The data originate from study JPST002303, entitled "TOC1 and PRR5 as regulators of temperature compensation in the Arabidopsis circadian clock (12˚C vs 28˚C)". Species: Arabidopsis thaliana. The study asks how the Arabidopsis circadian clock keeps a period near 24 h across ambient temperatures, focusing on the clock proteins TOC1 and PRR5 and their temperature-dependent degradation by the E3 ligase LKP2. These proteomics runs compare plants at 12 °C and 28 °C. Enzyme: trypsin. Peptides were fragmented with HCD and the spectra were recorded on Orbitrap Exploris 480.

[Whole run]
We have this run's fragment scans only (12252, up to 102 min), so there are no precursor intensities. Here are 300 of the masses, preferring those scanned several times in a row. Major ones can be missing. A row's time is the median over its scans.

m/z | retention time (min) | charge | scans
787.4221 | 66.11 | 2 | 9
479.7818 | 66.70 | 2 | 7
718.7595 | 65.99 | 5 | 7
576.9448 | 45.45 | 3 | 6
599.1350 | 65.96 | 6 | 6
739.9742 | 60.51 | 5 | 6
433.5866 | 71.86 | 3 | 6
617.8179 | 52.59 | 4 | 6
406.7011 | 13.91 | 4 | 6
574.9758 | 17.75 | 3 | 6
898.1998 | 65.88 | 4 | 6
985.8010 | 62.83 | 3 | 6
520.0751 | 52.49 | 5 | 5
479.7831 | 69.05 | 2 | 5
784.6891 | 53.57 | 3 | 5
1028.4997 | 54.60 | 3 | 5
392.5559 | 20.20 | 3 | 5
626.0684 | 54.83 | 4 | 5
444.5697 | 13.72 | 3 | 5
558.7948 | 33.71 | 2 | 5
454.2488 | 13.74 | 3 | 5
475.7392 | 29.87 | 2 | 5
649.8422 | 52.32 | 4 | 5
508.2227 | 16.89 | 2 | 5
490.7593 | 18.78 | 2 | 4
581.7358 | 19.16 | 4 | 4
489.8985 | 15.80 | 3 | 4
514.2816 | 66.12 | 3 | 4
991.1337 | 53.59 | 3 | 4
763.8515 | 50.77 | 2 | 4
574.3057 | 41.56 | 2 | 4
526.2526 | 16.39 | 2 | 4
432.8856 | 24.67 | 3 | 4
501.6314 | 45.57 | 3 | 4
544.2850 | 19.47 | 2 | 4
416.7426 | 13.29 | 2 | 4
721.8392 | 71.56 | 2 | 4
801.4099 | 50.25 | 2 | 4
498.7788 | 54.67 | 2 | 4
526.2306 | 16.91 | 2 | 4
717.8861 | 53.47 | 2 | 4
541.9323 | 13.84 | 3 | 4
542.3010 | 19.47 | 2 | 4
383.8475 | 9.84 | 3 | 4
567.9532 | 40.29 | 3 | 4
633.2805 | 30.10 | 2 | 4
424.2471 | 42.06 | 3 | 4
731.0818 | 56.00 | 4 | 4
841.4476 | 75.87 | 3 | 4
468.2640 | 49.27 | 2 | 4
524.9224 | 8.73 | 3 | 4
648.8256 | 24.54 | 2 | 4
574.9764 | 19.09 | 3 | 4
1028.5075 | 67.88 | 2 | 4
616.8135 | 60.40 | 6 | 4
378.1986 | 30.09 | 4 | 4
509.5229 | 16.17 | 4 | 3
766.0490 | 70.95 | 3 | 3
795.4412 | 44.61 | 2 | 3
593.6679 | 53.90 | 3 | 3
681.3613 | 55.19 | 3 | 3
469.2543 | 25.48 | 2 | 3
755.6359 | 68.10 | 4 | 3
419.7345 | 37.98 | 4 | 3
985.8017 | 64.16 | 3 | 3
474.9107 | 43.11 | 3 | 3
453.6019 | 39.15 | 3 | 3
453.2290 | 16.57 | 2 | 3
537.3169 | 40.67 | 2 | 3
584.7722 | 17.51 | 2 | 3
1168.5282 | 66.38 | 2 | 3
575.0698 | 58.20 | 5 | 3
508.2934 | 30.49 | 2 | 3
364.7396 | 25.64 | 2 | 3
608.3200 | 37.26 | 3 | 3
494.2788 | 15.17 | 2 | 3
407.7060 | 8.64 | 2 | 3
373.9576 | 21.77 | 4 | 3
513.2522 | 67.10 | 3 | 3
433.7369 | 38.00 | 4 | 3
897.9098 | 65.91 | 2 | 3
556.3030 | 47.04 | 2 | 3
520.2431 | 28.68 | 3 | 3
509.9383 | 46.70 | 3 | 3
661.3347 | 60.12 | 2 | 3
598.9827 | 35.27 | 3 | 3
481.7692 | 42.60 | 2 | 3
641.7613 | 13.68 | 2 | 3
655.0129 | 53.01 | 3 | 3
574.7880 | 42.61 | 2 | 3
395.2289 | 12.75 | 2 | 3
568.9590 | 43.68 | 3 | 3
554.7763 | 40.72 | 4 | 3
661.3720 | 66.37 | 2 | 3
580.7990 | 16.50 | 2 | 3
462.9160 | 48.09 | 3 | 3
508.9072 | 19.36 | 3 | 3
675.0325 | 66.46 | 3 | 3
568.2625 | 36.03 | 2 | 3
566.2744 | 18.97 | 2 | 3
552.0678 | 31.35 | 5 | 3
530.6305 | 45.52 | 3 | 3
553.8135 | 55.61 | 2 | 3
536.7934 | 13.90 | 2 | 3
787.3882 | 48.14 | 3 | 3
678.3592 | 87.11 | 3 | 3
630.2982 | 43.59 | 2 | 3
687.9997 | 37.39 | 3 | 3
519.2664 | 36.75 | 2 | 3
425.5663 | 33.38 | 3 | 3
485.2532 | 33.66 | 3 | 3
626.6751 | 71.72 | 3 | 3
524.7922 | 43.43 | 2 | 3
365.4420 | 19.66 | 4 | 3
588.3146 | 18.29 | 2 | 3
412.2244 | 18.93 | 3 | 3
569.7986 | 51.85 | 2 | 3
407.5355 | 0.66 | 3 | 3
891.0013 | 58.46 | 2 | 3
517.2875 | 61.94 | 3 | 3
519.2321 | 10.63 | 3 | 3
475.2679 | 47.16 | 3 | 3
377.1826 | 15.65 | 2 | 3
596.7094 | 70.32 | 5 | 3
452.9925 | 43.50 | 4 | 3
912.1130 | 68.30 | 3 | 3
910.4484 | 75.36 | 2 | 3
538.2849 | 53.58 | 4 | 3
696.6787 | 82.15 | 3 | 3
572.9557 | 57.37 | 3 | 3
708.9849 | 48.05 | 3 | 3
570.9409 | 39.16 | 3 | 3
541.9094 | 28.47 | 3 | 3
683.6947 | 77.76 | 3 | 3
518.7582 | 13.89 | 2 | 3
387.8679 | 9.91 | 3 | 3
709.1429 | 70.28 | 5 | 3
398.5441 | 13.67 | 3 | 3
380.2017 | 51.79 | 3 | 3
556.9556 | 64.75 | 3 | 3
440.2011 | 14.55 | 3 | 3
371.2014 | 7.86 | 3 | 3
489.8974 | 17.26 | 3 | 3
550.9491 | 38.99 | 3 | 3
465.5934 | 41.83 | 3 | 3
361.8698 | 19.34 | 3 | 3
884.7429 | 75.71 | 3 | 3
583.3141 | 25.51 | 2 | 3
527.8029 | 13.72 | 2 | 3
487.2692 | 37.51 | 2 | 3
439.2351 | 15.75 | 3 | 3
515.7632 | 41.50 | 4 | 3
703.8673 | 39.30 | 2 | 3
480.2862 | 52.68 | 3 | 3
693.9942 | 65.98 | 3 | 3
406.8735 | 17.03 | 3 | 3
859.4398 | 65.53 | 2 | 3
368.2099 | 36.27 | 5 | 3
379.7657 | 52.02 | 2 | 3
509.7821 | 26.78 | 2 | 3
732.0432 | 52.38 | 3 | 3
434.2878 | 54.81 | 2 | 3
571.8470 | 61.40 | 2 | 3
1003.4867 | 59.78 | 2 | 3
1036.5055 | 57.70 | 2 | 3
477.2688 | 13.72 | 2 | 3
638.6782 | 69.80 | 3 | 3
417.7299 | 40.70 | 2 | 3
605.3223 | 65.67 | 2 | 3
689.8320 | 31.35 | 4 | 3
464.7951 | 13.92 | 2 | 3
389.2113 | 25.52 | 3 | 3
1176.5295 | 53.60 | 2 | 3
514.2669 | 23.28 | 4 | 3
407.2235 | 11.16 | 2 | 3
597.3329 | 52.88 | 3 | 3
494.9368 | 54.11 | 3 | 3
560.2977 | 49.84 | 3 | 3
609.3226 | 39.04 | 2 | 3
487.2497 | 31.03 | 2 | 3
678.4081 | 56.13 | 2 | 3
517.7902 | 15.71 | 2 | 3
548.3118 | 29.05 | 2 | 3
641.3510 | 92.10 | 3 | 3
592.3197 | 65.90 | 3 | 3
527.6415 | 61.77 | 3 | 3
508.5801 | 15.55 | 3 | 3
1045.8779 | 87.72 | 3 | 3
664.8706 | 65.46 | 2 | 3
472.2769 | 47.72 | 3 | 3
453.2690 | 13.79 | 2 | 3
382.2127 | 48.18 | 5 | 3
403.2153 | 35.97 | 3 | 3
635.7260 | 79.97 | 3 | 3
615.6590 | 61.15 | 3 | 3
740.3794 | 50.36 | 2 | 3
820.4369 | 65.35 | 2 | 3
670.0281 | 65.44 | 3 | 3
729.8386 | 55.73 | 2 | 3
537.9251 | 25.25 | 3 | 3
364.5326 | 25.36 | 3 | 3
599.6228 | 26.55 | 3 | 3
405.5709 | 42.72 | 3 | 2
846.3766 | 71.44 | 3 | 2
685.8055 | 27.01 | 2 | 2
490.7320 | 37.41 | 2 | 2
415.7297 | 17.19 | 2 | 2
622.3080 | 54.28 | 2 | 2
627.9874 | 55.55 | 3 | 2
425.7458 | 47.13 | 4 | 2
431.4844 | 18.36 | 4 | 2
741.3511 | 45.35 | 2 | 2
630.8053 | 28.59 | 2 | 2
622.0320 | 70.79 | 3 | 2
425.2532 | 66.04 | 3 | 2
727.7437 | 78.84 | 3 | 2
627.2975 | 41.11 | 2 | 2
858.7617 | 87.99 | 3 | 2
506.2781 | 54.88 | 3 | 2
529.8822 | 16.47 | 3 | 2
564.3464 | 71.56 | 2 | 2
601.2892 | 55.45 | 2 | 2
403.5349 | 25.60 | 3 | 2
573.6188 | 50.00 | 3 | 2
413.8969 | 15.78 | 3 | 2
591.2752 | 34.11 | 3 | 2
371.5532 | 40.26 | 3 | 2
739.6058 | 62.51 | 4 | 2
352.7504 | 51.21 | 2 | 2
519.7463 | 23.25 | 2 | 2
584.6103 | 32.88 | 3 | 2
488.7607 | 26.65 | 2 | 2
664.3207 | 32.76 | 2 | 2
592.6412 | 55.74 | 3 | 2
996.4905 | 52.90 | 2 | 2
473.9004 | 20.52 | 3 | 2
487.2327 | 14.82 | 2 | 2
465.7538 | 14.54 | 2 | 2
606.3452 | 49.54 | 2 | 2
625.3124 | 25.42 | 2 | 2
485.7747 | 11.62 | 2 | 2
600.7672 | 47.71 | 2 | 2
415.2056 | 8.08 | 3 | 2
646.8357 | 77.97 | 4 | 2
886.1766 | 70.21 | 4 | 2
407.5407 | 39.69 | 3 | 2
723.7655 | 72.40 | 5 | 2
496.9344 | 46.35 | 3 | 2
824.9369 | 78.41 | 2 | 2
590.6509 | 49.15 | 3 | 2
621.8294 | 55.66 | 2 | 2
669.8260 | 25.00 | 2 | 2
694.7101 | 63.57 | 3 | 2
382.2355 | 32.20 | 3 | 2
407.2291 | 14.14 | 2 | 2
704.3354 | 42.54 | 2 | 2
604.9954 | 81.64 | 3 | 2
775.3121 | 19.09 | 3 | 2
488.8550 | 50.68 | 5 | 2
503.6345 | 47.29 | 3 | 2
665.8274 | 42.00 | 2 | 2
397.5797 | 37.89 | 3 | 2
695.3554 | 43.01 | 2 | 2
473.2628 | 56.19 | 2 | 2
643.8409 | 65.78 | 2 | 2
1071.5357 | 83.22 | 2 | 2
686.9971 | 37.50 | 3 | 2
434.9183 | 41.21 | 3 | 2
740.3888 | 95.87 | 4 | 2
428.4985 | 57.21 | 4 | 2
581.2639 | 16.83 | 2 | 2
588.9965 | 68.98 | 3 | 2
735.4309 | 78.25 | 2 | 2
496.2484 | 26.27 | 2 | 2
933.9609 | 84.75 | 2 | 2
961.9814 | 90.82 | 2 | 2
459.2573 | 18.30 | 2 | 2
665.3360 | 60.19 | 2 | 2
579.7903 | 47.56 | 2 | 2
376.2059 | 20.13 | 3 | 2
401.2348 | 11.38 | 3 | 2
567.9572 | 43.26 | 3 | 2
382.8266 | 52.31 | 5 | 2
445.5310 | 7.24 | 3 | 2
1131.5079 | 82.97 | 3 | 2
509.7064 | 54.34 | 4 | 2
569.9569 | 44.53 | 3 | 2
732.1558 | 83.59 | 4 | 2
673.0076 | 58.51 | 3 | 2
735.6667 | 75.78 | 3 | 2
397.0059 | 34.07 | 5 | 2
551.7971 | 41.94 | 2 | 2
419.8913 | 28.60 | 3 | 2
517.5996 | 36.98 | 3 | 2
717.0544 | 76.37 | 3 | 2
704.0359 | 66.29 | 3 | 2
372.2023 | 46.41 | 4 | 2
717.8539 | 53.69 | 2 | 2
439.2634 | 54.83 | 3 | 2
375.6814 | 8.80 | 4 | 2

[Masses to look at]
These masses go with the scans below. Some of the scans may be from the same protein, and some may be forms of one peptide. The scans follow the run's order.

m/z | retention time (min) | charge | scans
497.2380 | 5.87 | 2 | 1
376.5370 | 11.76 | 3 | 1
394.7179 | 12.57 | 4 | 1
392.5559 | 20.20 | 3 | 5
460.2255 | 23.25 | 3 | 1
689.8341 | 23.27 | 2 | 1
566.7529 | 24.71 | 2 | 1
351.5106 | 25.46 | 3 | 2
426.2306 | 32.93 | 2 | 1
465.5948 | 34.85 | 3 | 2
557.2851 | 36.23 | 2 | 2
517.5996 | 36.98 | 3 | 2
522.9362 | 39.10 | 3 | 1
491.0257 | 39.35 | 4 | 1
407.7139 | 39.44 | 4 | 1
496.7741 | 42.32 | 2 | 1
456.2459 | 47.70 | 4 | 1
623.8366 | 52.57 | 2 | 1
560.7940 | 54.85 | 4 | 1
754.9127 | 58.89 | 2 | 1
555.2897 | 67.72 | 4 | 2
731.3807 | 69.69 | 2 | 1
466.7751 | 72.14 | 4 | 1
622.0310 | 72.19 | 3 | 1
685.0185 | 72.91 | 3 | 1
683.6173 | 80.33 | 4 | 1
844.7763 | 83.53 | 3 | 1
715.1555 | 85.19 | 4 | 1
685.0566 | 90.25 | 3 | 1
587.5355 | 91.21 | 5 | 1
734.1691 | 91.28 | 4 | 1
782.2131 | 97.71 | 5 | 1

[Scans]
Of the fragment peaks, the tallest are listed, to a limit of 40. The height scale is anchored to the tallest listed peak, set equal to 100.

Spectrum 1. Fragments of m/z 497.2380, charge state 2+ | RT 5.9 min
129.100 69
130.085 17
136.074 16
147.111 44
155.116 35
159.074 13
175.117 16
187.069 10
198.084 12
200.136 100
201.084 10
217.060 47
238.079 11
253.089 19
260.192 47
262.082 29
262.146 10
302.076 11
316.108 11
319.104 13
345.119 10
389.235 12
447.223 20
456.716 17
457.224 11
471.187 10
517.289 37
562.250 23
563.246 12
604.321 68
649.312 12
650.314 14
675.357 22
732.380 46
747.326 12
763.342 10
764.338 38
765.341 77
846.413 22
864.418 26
Top candidate: M[+15.9949]NGASGAELK (near certain, 99%)
Annotated peaks: 129.10 y1-H2O; 604.32 y6; 260.19 y2; 732.38 y8; 147.11 y1; 517.29 y5; 262.08 b2; 675.36 y7; 846.41 y9; 130.09 y1-NH3; 319.10 b3; 198.08 b2-CH4SO; 389.24 y3; 302.08 b3-NH3

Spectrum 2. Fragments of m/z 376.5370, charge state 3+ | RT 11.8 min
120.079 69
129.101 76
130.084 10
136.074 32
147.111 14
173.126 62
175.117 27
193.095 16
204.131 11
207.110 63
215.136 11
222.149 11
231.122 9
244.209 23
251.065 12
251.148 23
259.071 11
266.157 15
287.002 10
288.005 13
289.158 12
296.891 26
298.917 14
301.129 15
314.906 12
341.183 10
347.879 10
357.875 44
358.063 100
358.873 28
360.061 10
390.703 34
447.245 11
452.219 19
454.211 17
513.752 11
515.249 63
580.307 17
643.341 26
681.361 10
Top candidate: SFLHKPENR (near certain, 99%)
Annotated peaks: 120.08 imm F; 515.25 y4; 207.11 a2; 390.70 y6^2; 175.12 y1; 643.34 y5; 289.16 y2; 447.25 y7^2

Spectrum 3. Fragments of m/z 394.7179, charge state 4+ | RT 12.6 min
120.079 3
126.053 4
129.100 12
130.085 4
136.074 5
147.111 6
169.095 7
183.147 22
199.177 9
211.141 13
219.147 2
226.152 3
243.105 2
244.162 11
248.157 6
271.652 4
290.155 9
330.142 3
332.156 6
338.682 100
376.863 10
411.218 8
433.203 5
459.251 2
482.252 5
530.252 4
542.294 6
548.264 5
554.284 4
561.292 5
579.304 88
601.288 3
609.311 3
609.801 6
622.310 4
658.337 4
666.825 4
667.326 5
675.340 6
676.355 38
Top candidate: LINQDKNKYNTPK (near certain, 99%)
Annotated peaks: 129.10 y1-H2O; 244.16 y2; 199.18 a2; 411.22 b10^3; 147.11 y1; 609.80 y10-NH3^2; 675.34 y11^2; 667.33 y11-NH3^2 iso1; 136.07 imm Y; 554.28 y9^2; 658.34 b11-NH3^2; 622.31 y5; 666.83 y11-NH3^2; 130.09 y1-NH3; 226.15 y2-H2O; 609.31 y10-H2O^2; 459.25 y4
Likely also present: IPPAYTK (2+, m/z 395.23): 211.14 b2; 248.16 y2; 482.25 y4; 542.29 b5; 579.30 y5; 676.36 y6

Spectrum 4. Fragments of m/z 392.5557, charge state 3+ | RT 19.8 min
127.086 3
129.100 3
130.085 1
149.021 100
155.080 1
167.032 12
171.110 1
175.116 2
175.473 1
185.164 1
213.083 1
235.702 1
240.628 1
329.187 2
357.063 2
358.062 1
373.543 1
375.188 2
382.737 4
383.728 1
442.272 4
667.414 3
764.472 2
Top candidate: GPQEPPKLGPR (very likely, 90%)
Annotated peaks: 382.74 y7^2; 442.27 y4; 127.09 a2; 667.41 y6; 329.19 y3; 175.12 y1; 764.47 y7; 373.54 y10^3; 155.08 b2

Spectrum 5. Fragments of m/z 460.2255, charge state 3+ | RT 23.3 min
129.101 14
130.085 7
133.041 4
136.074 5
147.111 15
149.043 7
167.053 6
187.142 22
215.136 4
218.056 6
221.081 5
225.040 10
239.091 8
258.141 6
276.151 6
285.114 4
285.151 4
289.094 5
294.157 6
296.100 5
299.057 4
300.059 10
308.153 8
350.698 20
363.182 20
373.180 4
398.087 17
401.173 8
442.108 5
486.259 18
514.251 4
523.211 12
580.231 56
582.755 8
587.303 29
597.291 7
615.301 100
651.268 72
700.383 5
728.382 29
Top candidate: TIRDEIAGC[+57.0215]SEK (near certain, 99%)
Annotated peaks: 615.30 b5; 651.27 y6; 580.23 y5; 587.30 a5; 728.38 b6; 187.14 a2; 363.18 y3; 486.26 b4; 147.11 y1; 129.10 y1-H2O; 523.21 y4; 582.76 y10^2; 401.17 int(RDE); 308.15 b5^2; 130.09 y1-NH3; 597.29 b5-H2O; 258.14 y2-H2O; 276.15 y2; 218.06 int(GC[+57.0215]); 700.38 a6; 289.09 int(AGC[+57.0215]); 215.14 b2; 514.25 int(IRDE); 133.04 imm C(cam)

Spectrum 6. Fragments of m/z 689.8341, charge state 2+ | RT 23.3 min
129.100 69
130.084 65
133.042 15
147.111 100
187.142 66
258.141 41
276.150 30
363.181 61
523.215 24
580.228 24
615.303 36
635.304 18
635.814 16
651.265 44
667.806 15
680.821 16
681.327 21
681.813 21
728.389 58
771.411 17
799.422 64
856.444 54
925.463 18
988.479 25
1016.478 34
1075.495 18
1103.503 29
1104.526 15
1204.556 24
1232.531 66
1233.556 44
The same neutral mass as scan 5, in a different charge state and at about the same time. Shared peaks include scan 5's b5, b6, y1, y2, y3, y4, y5 and y6.
Top candidate: TIRDEIAGC[+57.0215]SEK (near certain, 99%)
Annotated peaks: 147.11 y1; 129.10 y1-H2O; 187.14 a2; 1232.53 b11; 130.08 y1-NH3; 799.42 b7; 363.18 y3; 728.39 b6; 856.44 b8; 651.27 y6; 258.14 y2-H2O; 615.30 b5; 1016.48 b9; 276.15 y2; 1103.50 b10; 988.48 a9; 1204.56 a11; 580.23 y5; 523.22 y4; 681.33 precursor-NH3^2; 680.82 precursor-H2O^2; 133.04 imm C(cam)

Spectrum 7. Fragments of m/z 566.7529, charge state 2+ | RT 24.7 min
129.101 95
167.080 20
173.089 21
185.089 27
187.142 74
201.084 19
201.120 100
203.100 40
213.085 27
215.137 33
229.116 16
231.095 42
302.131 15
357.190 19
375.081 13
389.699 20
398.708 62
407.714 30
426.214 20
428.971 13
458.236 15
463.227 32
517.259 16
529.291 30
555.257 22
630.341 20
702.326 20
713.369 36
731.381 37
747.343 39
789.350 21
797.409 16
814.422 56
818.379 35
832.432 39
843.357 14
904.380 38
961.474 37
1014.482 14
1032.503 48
Top candidate: DLDSFEGHGR (near certain, 99%)
Annotated peaks: 201.12 a2; 904.38 y8; 555.26 y5; 789.35 y7; 702.33 y6; 426.21 y4; 229.12 b2

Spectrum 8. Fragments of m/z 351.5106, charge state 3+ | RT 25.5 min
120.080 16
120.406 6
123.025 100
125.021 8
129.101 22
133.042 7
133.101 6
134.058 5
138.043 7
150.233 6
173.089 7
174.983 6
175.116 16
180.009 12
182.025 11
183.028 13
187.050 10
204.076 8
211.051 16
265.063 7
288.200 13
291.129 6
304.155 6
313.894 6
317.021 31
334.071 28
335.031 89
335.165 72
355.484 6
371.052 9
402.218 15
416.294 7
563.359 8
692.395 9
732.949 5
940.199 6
Top candidate: C[+57.0215]AEEFKLR (near certain, 99%)
Annotated peaks: 120.08 imm F; 175.12 y1; 402.22 y6-H2O^2; 288.20 y2; 692.40 y5; 204.08 a2; 563.36 y4; 416.29 y3; 133.04 a1

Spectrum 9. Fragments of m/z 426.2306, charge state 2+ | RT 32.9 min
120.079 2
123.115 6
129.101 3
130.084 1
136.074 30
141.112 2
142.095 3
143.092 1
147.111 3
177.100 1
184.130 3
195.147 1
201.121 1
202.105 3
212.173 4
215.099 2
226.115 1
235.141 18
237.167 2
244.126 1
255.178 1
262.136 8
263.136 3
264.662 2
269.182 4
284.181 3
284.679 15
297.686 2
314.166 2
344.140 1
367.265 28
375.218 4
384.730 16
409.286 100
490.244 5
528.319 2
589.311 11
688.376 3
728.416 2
Top candidate: YVVDIDK (near certain, 99%)
Annotated peaks: 136.07 imm Y; 235.14 a2; 589.31 y5; 262.14 y2; 490.24 y4; 375.22 y3; 688.38 y6; 263.14 b2; 147.11 y1; 129.10 y1-H2O; 314.17 int(VVD); 130.08 y1-NH3; 344.14 int(DID); 244.13 y2-H2O

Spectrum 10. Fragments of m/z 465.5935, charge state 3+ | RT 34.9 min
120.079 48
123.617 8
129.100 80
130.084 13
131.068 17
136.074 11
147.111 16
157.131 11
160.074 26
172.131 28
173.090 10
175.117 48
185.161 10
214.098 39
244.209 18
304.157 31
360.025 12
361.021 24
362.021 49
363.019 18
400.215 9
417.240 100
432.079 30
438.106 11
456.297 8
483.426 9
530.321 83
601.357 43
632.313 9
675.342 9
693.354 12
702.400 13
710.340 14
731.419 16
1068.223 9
Top candidate: SKKDFSTAILER (near certain, 98%)
Annotated peaks: 417.24 y3; 530.32 y4; 175.12 y1; 120.08 imm F; 601.36 y5; 304.16 y2; 702.40 y6; 693.35 b6; 173.09 int(TA); 675.34 b6-H2O; 400.22 y3-NH3

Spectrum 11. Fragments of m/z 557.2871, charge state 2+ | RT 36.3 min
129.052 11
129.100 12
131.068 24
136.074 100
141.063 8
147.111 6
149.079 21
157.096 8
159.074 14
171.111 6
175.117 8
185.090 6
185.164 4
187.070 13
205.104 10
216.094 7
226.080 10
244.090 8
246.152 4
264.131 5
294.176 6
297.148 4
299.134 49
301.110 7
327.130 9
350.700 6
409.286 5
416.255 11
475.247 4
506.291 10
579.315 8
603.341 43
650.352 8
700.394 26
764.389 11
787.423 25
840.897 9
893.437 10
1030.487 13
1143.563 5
Top candidate: YYSPPPVYK (near certain, 99%)
Annotated peaks: 136.07 imm Y; 299.13 a2; 603.34 y5; 700.39 y6; 787.42 y7; 129.10 y1-H2O; 506.29 y4; 327.13 b2; 157.10 int(SP-CO); 147.11 y1; 350.70 y6^2; 185.09 int(SP); 294.18 int(PPV)
Likely also present: IGENEPSEHSIHENAYGLAR (4+, m/z 556.52): 171.11 b2; 175.12 y1; 246.15 y2; 416.26 y4; 579.32 y5; 650.35 y6; 893.44 y8; 1030.49 y9

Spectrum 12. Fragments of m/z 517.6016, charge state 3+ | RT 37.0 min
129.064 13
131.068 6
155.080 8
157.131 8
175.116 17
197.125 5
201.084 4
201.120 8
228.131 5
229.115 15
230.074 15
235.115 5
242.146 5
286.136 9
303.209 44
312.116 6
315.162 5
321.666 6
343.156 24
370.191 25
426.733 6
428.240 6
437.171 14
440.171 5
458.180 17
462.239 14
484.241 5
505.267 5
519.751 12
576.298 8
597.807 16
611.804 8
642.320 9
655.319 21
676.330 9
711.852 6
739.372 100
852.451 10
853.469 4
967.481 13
Top candidate: GALDGGLDIPHSDKR (near certain, 99%)
Annotated peaks: 739.37 y6; 303.21 y2; 370.19 y6^2; 343.16 int(LDGG); 655.32 y12^2; 175.12 y1; 597.81 y11^2; 229.12 int(LD); 230.07 int(DGG); 437.17 int(PHSD); 967.48 y8; 129.06 b2; 852.45 y7; 286.14 int(LDG); 642.32 y5; 201.12 int(LD-CO); 321.67 y5^2; 711.85 y13^2; 426.73 y7^2; 228.13 int(GGL); 505.27 y4; 242.15 b3; 235.12 int(PH); 484.24 y8^2

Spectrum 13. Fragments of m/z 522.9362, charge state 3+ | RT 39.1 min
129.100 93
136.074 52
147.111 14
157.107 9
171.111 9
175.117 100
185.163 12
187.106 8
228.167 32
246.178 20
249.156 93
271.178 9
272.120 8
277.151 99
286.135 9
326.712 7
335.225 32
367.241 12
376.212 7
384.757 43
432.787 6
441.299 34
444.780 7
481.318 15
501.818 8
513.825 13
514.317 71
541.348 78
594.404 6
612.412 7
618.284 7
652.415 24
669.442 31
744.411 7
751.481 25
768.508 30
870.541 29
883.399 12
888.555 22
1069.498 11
Top candidate: LGDVISVHQC[+57.0215]PDVK (very likely, 90%)
Annotated peaks: 129.10 y1-H2O; 228.17 y2-H2O; 246.18 y2; 147.11 y1; 883.40 y7; 1069.50 y9; 286.14 b3; 171.11 b2; 618.28 y5

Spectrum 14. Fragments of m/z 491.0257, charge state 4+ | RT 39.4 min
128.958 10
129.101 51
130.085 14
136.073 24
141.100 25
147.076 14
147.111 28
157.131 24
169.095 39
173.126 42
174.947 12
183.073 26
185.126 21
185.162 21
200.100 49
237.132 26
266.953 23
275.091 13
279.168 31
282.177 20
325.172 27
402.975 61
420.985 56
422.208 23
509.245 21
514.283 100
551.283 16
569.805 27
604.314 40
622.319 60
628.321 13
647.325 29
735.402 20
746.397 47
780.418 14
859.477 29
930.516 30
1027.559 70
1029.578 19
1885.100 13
Top candidate: VHNASLIAQPALVENEKK (near certain, 99%)
Annotated peaks: 514.28 y9^2; 1027.56 y9; 622.32 b6; 129.10 y1-H2O; 200.10 int(AQ); 746.40 y6; 604.31 b6-H2O; 169.10 int(PA); 930.52 y8; 859.48 y7; 647.33 y5; 147.11 y1; 569.81 y10-NH3^2; 237.13 b2; 141.10 int(PA-CO); 157.13 int(IA-CO); 422.21 b4; 509.25 b5; 185.13 int(IA); 735.40 b7; 282.18 int(PAL); 130.09 y1-NH3

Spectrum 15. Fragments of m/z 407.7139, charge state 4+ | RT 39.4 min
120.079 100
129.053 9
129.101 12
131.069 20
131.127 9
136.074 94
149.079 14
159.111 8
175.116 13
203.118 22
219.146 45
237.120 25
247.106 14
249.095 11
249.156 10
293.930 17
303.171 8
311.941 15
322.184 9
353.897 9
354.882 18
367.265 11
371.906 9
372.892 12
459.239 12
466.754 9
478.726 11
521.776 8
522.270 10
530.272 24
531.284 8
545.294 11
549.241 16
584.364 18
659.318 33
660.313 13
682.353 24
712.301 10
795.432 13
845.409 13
Top candidate: QYYLQHIHELQR (very likely, 90%)
Annotated peaks: 136.07 imm Y; 682.35 y5; 175.12 y1; 795.43 y6; 545.29 y4; 522.27 y8-NH3^2; 466.75 y7^2; 521.78 y8-H2O^2; 303.17 y2
Likely also present: FVESVEAHFR (3+, m/z 407.54): 322.18 y2; 459.24 y3; 530.27 y4; 659.32 y5; 845.41 y7

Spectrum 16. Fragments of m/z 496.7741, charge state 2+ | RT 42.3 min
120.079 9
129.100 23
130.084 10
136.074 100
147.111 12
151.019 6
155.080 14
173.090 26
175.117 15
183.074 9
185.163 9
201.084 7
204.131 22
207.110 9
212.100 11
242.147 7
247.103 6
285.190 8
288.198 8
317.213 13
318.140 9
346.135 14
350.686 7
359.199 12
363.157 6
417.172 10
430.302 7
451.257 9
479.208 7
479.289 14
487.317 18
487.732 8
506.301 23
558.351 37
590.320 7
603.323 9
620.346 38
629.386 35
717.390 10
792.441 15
Top candidate: EAYAAGLLGK (near certain, 99%)
Annotated peaks: 136.07 imm Y; 558.35 y6; 629.39 y7; 173.09 a2; 129.10 y1-H2O; 204.13 y2; 487.32 y5; 792.44 y8; 346.14 b3-H2O; 317.21 y3; 147.11 y1; 417.17 b4-H2O; 130.08 y1-NH3; 183.07 b2-H2O; 242.15 int(AGL); 201.08 b2; 430.30 y4

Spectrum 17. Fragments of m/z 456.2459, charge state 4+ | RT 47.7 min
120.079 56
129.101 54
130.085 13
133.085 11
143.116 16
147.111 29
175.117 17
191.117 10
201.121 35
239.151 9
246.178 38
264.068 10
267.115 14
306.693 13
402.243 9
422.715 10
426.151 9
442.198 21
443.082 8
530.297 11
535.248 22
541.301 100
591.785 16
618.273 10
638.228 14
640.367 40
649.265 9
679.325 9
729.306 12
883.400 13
Against scan 13, the neutral mass is about 255.17 Da heavier. Shared peaks include that scan's y1, y2 and y7. Moved by the same mass: that scan's b3 to 541.30 (b5 here).
Top candidate: VRLGDVISVHQC[+57.0215]PDVK (very likely, 90%)
Annotated peaks: 541.30 b5; 120.08 b2-NH3^2; 129.10 y1-H2O; 640.37 b6; 246.18 y2; 201.12 int(IS); 147.11 y1; 535.25 y9^2; 442.20 y7^2; 591.79 y10^2; 883.40 y7; 130.09 y1-NH3; 729.31 y6-NH3; 530.30 b10-NH3^2; 239.15 b2-NH3; 426.15 int(HQC[+57.0215])

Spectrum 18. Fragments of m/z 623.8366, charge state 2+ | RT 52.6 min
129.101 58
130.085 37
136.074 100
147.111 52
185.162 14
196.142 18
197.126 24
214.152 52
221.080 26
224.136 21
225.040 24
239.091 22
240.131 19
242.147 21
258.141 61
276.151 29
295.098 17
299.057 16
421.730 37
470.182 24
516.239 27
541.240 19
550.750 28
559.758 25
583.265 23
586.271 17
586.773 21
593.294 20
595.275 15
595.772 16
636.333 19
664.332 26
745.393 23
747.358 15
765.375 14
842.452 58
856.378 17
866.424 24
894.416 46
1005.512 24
Top candidate: QLYPDEQILK (very likely, 90%)
Annotated peaks: 136.07 imm Y; 842.45 y7; 129.10 y1-H2O; 214.15 a2; 147.11 y1; 130.09 y1-NH3; 421.73 y7^2; 470.18 int(PDEQ); 1005.51 y8; 745.39 y6; 583.27 int(PDEQI); 242.15 b2; 224.14 b2-H2O; 856.38 b7-H2O

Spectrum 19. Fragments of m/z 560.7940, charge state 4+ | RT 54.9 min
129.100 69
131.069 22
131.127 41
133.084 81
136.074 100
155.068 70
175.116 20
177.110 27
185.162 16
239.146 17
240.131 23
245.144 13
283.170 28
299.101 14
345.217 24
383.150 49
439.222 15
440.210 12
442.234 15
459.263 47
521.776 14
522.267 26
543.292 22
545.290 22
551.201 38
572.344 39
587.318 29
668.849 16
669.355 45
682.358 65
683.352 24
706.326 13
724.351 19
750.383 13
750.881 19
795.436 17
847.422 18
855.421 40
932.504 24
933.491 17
Compared with scan 15, this peptide measures about 612.32 Da heavier. The peaks in common include scan 15's y1, y4, y5 and y6.
Top candidate: QGEGLKQYYLQHIHELQR (very likely, 90%)
Annotated peaks: 136.07 imm Y; 682.36 y5; 587.32 y9^2; 522.27 y8-NH3^2; 932.50 y7; 545.29 y4; 175.12 y1; 750.88 y11^2 iso1; 724.35 b7-NH3; 795.44 y6; 668.85 y10^2; 521.78 y8-H2O^2; 750.38 y11^2; 440.21 int(YYL)

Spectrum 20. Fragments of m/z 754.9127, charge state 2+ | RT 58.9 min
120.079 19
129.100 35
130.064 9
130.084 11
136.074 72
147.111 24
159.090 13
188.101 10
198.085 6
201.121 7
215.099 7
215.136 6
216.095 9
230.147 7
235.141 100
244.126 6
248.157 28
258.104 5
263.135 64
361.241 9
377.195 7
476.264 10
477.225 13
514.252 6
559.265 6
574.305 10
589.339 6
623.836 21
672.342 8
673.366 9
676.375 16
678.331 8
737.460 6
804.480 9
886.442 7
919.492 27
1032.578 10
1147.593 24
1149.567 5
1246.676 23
Against scan 9, the neutral mass is about 657.36 Da heavier. The peaks in common include that scan's b2 and y1. Shifted by that mass: that scan's y2 to 919.49 (y8 here), y3 to 1032.58 (y9 here), y4 to 1147.59 (y10 here), y5 to 1246.68 (y11 here).
Top candidate: YVVDIDKSIDITK (near certain, 99%)
Annotated peaks: 235.14 a2; 136.07 imm Y; 263.14 b2; 129.10 y1-H2O; 248.16 y2; 919.49 y8; 1147.59 y10; 147.11 y1; 1246.68 y11; 623.84 y11^2; 676.38 y6; 477.23 b4; 130.08 y1-NH3; 574.31 y10^2; 1032.58 y9; 476.26 y4; 804.48 y7; 361.24 y3; 673.37 y12^2; 215.10 int(VD); 201.12 int(SI); 230.15 y2-H2O; 244.13 int(DK); 589.34 y5; 215.14 int(IT)

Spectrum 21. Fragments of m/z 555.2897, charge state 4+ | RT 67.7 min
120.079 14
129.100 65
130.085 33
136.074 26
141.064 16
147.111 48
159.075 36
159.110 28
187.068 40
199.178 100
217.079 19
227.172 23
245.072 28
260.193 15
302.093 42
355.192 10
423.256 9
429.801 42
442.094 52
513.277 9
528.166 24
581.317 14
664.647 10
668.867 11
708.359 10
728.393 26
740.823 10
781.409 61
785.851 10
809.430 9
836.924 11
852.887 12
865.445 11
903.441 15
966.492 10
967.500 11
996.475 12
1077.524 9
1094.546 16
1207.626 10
Top candidate: LLGEDEPEKLQTHFSAYIK (near certain, 99%)
Annotated peaks: 199.18 a2; 129.10 y1-H2O; 781.41 y13^2; 147.11 y1; 302.09 int(GED); 187.07 int(GE); 159.08 int(SA); 130.09 y1-NH3; 245.07 int(ED); 728.39 y6; 136.07 imm Y; 227.17 b2; 217.08 int(ED-CO); 141.06 int(SA-H2O); 1094.55 y9; 260.19 y2; 903.44 y15^2; 581.32 y5; 120.08 imm F; 996.48 y17^2; 836.92 y14-H2O^2; 967.50 y8 iso1; 865.45 y7; 966.49 y8; 355.19 int(PEK); 664.65 y17^3; 1207.63 y10; 423.26 y3; 1077.52 y9-NH3

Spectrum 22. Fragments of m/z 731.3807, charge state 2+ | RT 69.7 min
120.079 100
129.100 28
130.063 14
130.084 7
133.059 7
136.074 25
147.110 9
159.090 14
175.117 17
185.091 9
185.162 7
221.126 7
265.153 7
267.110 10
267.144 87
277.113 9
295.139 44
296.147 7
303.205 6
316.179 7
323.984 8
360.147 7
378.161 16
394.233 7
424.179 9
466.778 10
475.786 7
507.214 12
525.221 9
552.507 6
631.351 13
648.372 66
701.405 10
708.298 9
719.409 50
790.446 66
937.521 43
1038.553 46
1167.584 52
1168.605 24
Top candidate: FFETFAAPFTKR (near certain, 99%)
Annotated peaks: 120.08 imm F; 267.14 a2; 648.37 y5; 790.45 y7; 1167.58 y10; 719.41 y6; 1038.55 y9; 295.14 b2; 937.52 y8; 175.12 y1; 378.16 int(FET); 631.35 y5-NH3; 507.21 b4-H2O; 701.41 y6-H2O; 277.11 int(FE); 424.18 b3; 525.22 b4; 360.15 int(FET-H2O); 303.21 y2

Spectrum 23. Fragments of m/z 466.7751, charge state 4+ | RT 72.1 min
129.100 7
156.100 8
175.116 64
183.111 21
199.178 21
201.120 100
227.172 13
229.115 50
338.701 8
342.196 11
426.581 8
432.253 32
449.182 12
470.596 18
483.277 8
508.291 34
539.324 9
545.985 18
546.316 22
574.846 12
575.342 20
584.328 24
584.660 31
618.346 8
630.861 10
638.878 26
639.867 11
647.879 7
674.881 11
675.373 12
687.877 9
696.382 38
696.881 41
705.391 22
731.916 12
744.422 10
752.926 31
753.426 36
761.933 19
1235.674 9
Top candidate: IDILDQALLRPGRIDR (very likely, 90%)
Annotated peaks: 201.12 a2; 175.12 y1; 229.12 b2; 696.88 y12-NH3^2; 696.38 y12-H2O^2; 753.43 y13-NH3^2; 508.29 y13^3; 432.25 y11^3; 752.93 y13-H2O^2; 584.66 y15^3 iso1; 638.88 y11-H2O^2; 584.33 y15^3; 546.32 y14^3 iso1; 705.39 y12^2; 199.18 int(IL-CO); 575.34 y10-NH3^2; 761.93 y13^2; 470.60 y12^3; 545.99 y14^3; 227.17 int(IL); 574.85 y10-H2O^2; 342.20 b3; 539.32 y9-H2O^2; 483.28 y8-NH3^2; 647.88 y11^2

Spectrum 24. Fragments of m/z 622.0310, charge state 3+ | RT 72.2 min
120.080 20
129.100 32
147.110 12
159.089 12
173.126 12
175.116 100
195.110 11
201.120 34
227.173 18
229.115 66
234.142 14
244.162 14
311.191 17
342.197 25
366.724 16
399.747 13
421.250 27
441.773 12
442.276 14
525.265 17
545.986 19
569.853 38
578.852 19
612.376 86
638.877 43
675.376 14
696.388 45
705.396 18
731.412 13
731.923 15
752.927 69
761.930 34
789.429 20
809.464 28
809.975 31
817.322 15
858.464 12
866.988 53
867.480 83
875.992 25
The same neutral mass as scan 23, at another charge and at about the same time. The peaks in common include scan 23's b2, b3, y1, y12^2, y13^2 and y14^3.
Top candidate: IDILDQALLRPGRIDR (very likely, 90%)
Annotated peaks: 175.12 y1; 867.48 y15-NH3^2; 752.93 y13-H2O^2; 229.12 b2; 866.99 y15-H2O^2; 696.39 y12-H2O^2; 638.88 y11-H2O^2; 201.12 a2; 761.93 y13^2; 809.98 y14-NH3^2; 809.46 y14-H2O^2; 342.20 b3; 875.99 y15^2; 545.99 y14^3; 227.17 int(IL); 705.40 y12^2; 731.41 b13^2

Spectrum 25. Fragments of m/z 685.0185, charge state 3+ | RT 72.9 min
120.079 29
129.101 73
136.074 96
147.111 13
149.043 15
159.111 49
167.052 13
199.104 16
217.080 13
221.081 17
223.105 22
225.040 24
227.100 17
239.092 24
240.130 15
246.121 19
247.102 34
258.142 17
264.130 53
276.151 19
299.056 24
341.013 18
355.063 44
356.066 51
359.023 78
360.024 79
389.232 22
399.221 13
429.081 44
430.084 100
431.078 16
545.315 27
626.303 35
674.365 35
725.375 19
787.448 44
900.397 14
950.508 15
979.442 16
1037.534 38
Top candidate: QYPEKEAAVSYLEGVIEK (very likely, 90%)
Annotated peaks: 136.07 imm Y; 129.10 y1-H2O; 264.13 a2; 787.45 y7; 1037.53 y9; 674.37 y6; 626.30 int(PEKEAA); 545.32 y5; 389.23 y3; 276.15 y2; 258.14 y2-H2O; 950.51 y8; 900.40 b8-NH3; 147.11 y1; 399.22 int(LEGV)

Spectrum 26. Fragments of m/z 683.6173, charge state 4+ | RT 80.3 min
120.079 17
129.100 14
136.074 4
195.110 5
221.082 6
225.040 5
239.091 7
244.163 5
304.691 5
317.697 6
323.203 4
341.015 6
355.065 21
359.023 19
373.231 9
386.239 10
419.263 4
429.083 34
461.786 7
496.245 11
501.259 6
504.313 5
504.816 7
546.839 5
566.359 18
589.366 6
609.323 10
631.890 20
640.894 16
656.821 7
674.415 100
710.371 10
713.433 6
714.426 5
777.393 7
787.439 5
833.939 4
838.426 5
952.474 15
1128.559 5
Top candidate: AKETAPC[+57.0215]KEIPSLQLINQTLSYAR (very likely, 90%)
Annotated peaks: 952.47 y8; 496.25 y4; 609.32 y5; 710.37 y6; 777.39 b14^2; 656.82 b12^2; 501.26 b5; 838.43 y7; 1128.56 b10; 136.07 imm Y; 833.94 b15^2

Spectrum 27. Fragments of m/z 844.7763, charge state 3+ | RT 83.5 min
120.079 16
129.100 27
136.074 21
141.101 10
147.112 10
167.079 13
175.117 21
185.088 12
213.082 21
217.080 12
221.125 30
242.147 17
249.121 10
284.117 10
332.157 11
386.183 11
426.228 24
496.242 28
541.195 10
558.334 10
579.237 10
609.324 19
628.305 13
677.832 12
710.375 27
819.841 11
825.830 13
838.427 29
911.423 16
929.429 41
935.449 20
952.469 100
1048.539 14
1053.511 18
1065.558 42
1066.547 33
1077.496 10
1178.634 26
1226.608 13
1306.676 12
Against scan 26, this peptide measures about 199.13 Da lighter. The peaks in common include scan 26's y4, y5, y6, y7 and y8. Shifted by that mass, divided by the ion's charge: that scan's b10 to 929.43 (b8 here), b14^2 to 677.83 (b12^2 here).
Top candidate: ETAPC[+57.0215]KEIPSLQLINQTLSYAR (very likely, 90%)
Annotated peaks: 952.47 y8; 1065.56 y9; 929.43 b8; 838.43 y7; 496.24 y4; 710.38 y6; 1178.63 y10; 426.23 int(PSLQ); 213.08 b2-H2O; 136.07 imm Y; 175.12 y1; 935.45 y8-NH3; 609.32 y5; 242.15 int(LQ); 911.42 b8-H2O; 1048.54 y9-NH3; 628.31 int(PC[+57.0215]KEI); 167.08 int(PS-H2O); 1226.61 b11; 185.09 int(PS); 677.83 b12^2; 1306.68 y11; 386.18 int(PC[+57.0215]K); 541.20 b5-H2O; 284.12 b3-H2O

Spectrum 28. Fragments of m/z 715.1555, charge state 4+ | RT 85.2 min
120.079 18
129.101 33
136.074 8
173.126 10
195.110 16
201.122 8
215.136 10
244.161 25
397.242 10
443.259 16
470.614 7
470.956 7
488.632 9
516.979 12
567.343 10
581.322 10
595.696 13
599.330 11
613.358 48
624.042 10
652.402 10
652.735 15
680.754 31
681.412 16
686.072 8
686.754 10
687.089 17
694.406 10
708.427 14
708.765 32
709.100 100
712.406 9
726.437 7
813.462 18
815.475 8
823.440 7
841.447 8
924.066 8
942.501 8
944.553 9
Top candidate: EIKEVIELPIKHPELFESLGIAQPK (toss-up, 60%)
Annotated peaks: 613.36 y6; 129.10 y1-H2O; 244.16 y2; 120.08 imm F; 813.46 y8; 443.26 y4; 599.33 b5; 581.32 b5-H2O; 215.14 a2; 694.41 b6-H2O; 712.41 b6; 942.50 y9; 841.45 b7; 823.44 b7-H2O; 726.44 y7

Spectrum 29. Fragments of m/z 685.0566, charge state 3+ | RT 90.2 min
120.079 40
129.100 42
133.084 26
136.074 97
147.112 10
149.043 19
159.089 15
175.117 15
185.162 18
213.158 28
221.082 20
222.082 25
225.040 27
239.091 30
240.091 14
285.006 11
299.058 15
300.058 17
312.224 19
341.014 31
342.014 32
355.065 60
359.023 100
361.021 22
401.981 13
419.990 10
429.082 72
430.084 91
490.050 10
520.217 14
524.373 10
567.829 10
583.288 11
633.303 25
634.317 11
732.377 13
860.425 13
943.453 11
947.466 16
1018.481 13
Top candidate: VIVLVPTAELASQVLANC[+57.0215]R (very likely, 90%)
Annotated peaks: 213.16 b2; 633.30 y5; 312.22 b3; 185.16 a2; 947.47 y8; 175.12 y1; 520.22 y4; 732.38 y6; 860.43 y7; 1018.48 y9; 524.37 b5

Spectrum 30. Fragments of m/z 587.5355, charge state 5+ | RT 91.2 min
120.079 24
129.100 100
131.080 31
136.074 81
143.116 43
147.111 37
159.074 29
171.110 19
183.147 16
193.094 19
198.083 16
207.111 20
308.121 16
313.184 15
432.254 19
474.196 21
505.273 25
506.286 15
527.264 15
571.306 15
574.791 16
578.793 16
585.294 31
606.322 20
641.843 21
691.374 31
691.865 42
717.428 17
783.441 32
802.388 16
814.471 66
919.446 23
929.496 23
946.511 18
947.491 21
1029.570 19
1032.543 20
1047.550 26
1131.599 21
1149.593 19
Top candidate: VALRNDSYVLHLVLPSKVDPLVNLMK (very likely, 90%)
Annotated peaks: 129.10 y1-H2O; 136.07 imm Y; 814.47 y7; 143.12 a2; 147.11 y1; 691.37 b12^2; 505.27 y4; 919.45 b8; 929.50 y8; 1131.60 b10; 171.11 b2; 717.43 y6; 313.18 int(PSK)

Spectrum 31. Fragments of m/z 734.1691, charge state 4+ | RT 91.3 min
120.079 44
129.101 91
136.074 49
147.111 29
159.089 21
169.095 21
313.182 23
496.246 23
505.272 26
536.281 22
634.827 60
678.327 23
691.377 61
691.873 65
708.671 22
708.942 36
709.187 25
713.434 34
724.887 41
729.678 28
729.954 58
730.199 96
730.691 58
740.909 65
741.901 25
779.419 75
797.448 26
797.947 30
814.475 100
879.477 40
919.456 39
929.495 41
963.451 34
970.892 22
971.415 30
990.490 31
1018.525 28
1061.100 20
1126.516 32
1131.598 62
Same neutral mass as scan 30, at another charge and at about the same time. Shared peaks include scan 30's b8, b10, b12^2, y1, y4, y7 and y8.
Top candidate: VALRNDSYVLHLVLPSKVDPLVNLMK (very likely, 90%)
Annotated peaks: 814.48 y7; 129.10 y1-H2O; 691.87 b12^2 iso1; 740.91 b13^2; 1131.60 b10; 691.38 b12^2; 634.83 b11^2; 136.07 imm Y; 929.50 y8; 919.46 b8; 797.95 b14^2 iso1; 147.11 y1; 1018.53 b9; 797.45 b14^2; 505.27 y4; 313.18 int(PSK)

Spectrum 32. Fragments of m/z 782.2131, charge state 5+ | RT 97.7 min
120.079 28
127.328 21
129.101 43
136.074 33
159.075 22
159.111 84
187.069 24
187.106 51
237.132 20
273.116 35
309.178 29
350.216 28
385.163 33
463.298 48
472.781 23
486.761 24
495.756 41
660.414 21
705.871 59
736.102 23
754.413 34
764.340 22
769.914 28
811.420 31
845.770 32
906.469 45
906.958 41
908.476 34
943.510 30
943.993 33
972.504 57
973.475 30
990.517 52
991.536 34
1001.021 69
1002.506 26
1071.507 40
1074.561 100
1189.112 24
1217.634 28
Top candidate: VHILPVDDTVEGVTGNLFDAYLKPYFLEAYRPVR (very likely, 90%)
Annotated peaks: 1074.56 y17^2; 1001.02 y16^2; 705.87 y11^2; 972.50 b9-H2O; 990.52 b9; 463.30 b4; 495.76 b9^2; 273.12 int(TGN); 136.07 imm Y; 811.42 y20^3; 943.51 y15^2; 350.22 b3; 120.08 imm F; 769.91 y12^2; 1002.51 b19-H2O^2; 187.07 int(EG); 486.76 b9-H2O^2; 159.08 int(TG); 237.13 b2

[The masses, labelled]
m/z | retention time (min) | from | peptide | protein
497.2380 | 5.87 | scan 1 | M[+15.9949]NGASGAELK | RPT6A (or a close relative)
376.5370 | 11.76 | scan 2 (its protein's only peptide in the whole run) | SFLHKPENR | AT5g58950/k19m22_150 (Q8W0Z2) (rests on one peptide)
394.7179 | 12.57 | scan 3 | LINQDKNKYNTPK | RPL5A (or a close relative)
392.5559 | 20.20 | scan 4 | GPQEPPKLGPR | PSAH1 (or a close relative)
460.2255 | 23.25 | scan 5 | TIRDEIAGC[+57.0215]SEK | RPN12A (or a close relative)
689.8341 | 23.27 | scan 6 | TIRDEIAGC[+57.0215]SEK | RPN12A (or a close relative)
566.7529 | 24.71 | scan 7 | DLDSFEGHGR | RH50
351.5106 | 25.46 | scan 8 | C[+57.0215]AEEFKLR | RPL21A (or a close relative)
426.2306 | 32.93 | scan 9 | YVVDIDK | RPT6A (or a close relative)
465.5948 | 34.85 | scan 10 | SKKDFSTAILER | CDC48A
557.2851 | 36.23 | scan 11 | YYSPPPVYK | EXT1
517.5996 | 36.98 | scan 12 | GALDGGLDIPHSDKR | RPL5A (or a close relative)
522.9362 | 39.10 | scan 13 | LGDVISVHQC[+57.0215]PDVK | CDC48A (or a close relative)
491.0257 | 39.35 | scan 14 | VHNASLIAQPALVENEKK | RPN9A
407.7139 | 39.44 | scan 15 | QYYLQHIHELQR | RPT6A
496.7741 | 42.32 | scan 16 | EAYAAGLLGK | At5g08530
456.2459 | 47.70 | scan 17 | VRLGDVISVHQC[+57.0215]PDVK | CDC48A (or a close relative)
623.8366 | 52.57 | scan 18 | QLYPDEQILK | TIF3E1
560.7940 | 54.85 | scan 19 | QGEGLKQYYLQHIHELQR | RPT6A
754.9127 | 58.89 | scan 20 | YVVDIDKSIDITK | RPT6A (or a close relative)
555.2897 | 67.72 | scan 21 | LLGEDEPEKLQTHFSAYIK | RPL5A (or a close relative)
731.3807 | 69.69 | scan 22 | FFETFAAPFTKR | PSAH1 (or a close relative)
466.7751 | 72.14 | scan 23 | IDILDQALLRPGRIDR | RPT6A (or a close relative)
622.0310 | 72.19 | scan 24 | IDILDQALLRPGRIDR | RPT6A (or a close relative)
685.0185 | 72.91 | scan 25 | QYPEKEAAVSYLEGVIEK | RPN9B
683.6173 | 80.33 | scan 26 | AKETAPC[+57.0215]KEIPSLQLINQTLSYAR | RPN12A
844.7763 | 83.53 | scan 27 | ETAPC[+57.0215]KEIPSLQLINQTLSYAR | RPN12A
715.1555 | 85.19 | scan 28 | EIKEVIELPIKHPELFESLGIAQPK (uncertain) | RPT6A (or a close relative), if the peptide is right
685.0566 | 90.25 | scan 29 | VIVLVPTAELASQVLANC[+57.0215]R | RH50
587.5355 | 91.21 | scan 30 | VALRNDSYVLHLVLPSKVDPLVNLMK | RPT6A (or a close relative)
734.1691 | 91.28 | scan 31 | VALRNDSYVLHLVLPSKVDPLVNLMK | RPT6A (or a close relative)
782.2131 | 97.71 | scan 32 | VHILPVDDTVEGVTGNLFDAYLKPYFLEAYRPVR | CDC48A (or a close relative)

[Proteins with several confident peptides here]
- Scans 1, 9, 15, 19, 20, 23, 24, 30 and 31: 7 peptides of 26S proteasome regulatory subunit 8 homolog A (RPT6A, Q9C5U3). These scans cover residues 28-45, 107-119, 126-151, 311-326 and 364-373 of its 419 residues. 5 of the peptides could also come from a close relative. Scan 28 may belong here too.
- Scans 3, 12 and 21: 3 peptides of Large ribosomal subunit protein uL18z (RPL5A, Q8LBI1). These scans cover residues 36-48, 164-178 and 209-227 of its 301 residues. Each could also come from a close relative.
- Scans 4 and 22: 2 peptides of Photosystem I reaction center subunit VI-1, chloroplastic (PSAH1, Q9SUI7). These scans cover residues 89-100 and 132-142 of its 145 residues. Each could also come from a close relative.
- Scans 5, 6, 26 and 27: 3 peptides of 26S proteasome non-ATPase regulatory subunit 8 homolog A (RPN12A, Q9SGW3). These scans cover residues 182-193 and 238-261 of its 267 residues. 1 of the peptides could also come from a close relative.
- Scans 7 and 29: 2 peptides of DEAD-box ATP-dependent RNA helicase 50 (RH50, Q8GUG7). These scans cover residues 246-255 and 454-472 of its 781 residues.
- Scans 10, 13, 17 and 32: 4 peptides of Cell division control protein 48 homolog A (CDC48A, P54609). These scans cover residues 12-23, 98-113 and 118-151 of its 809 residues. 3 of the peptides could also come from a close relative.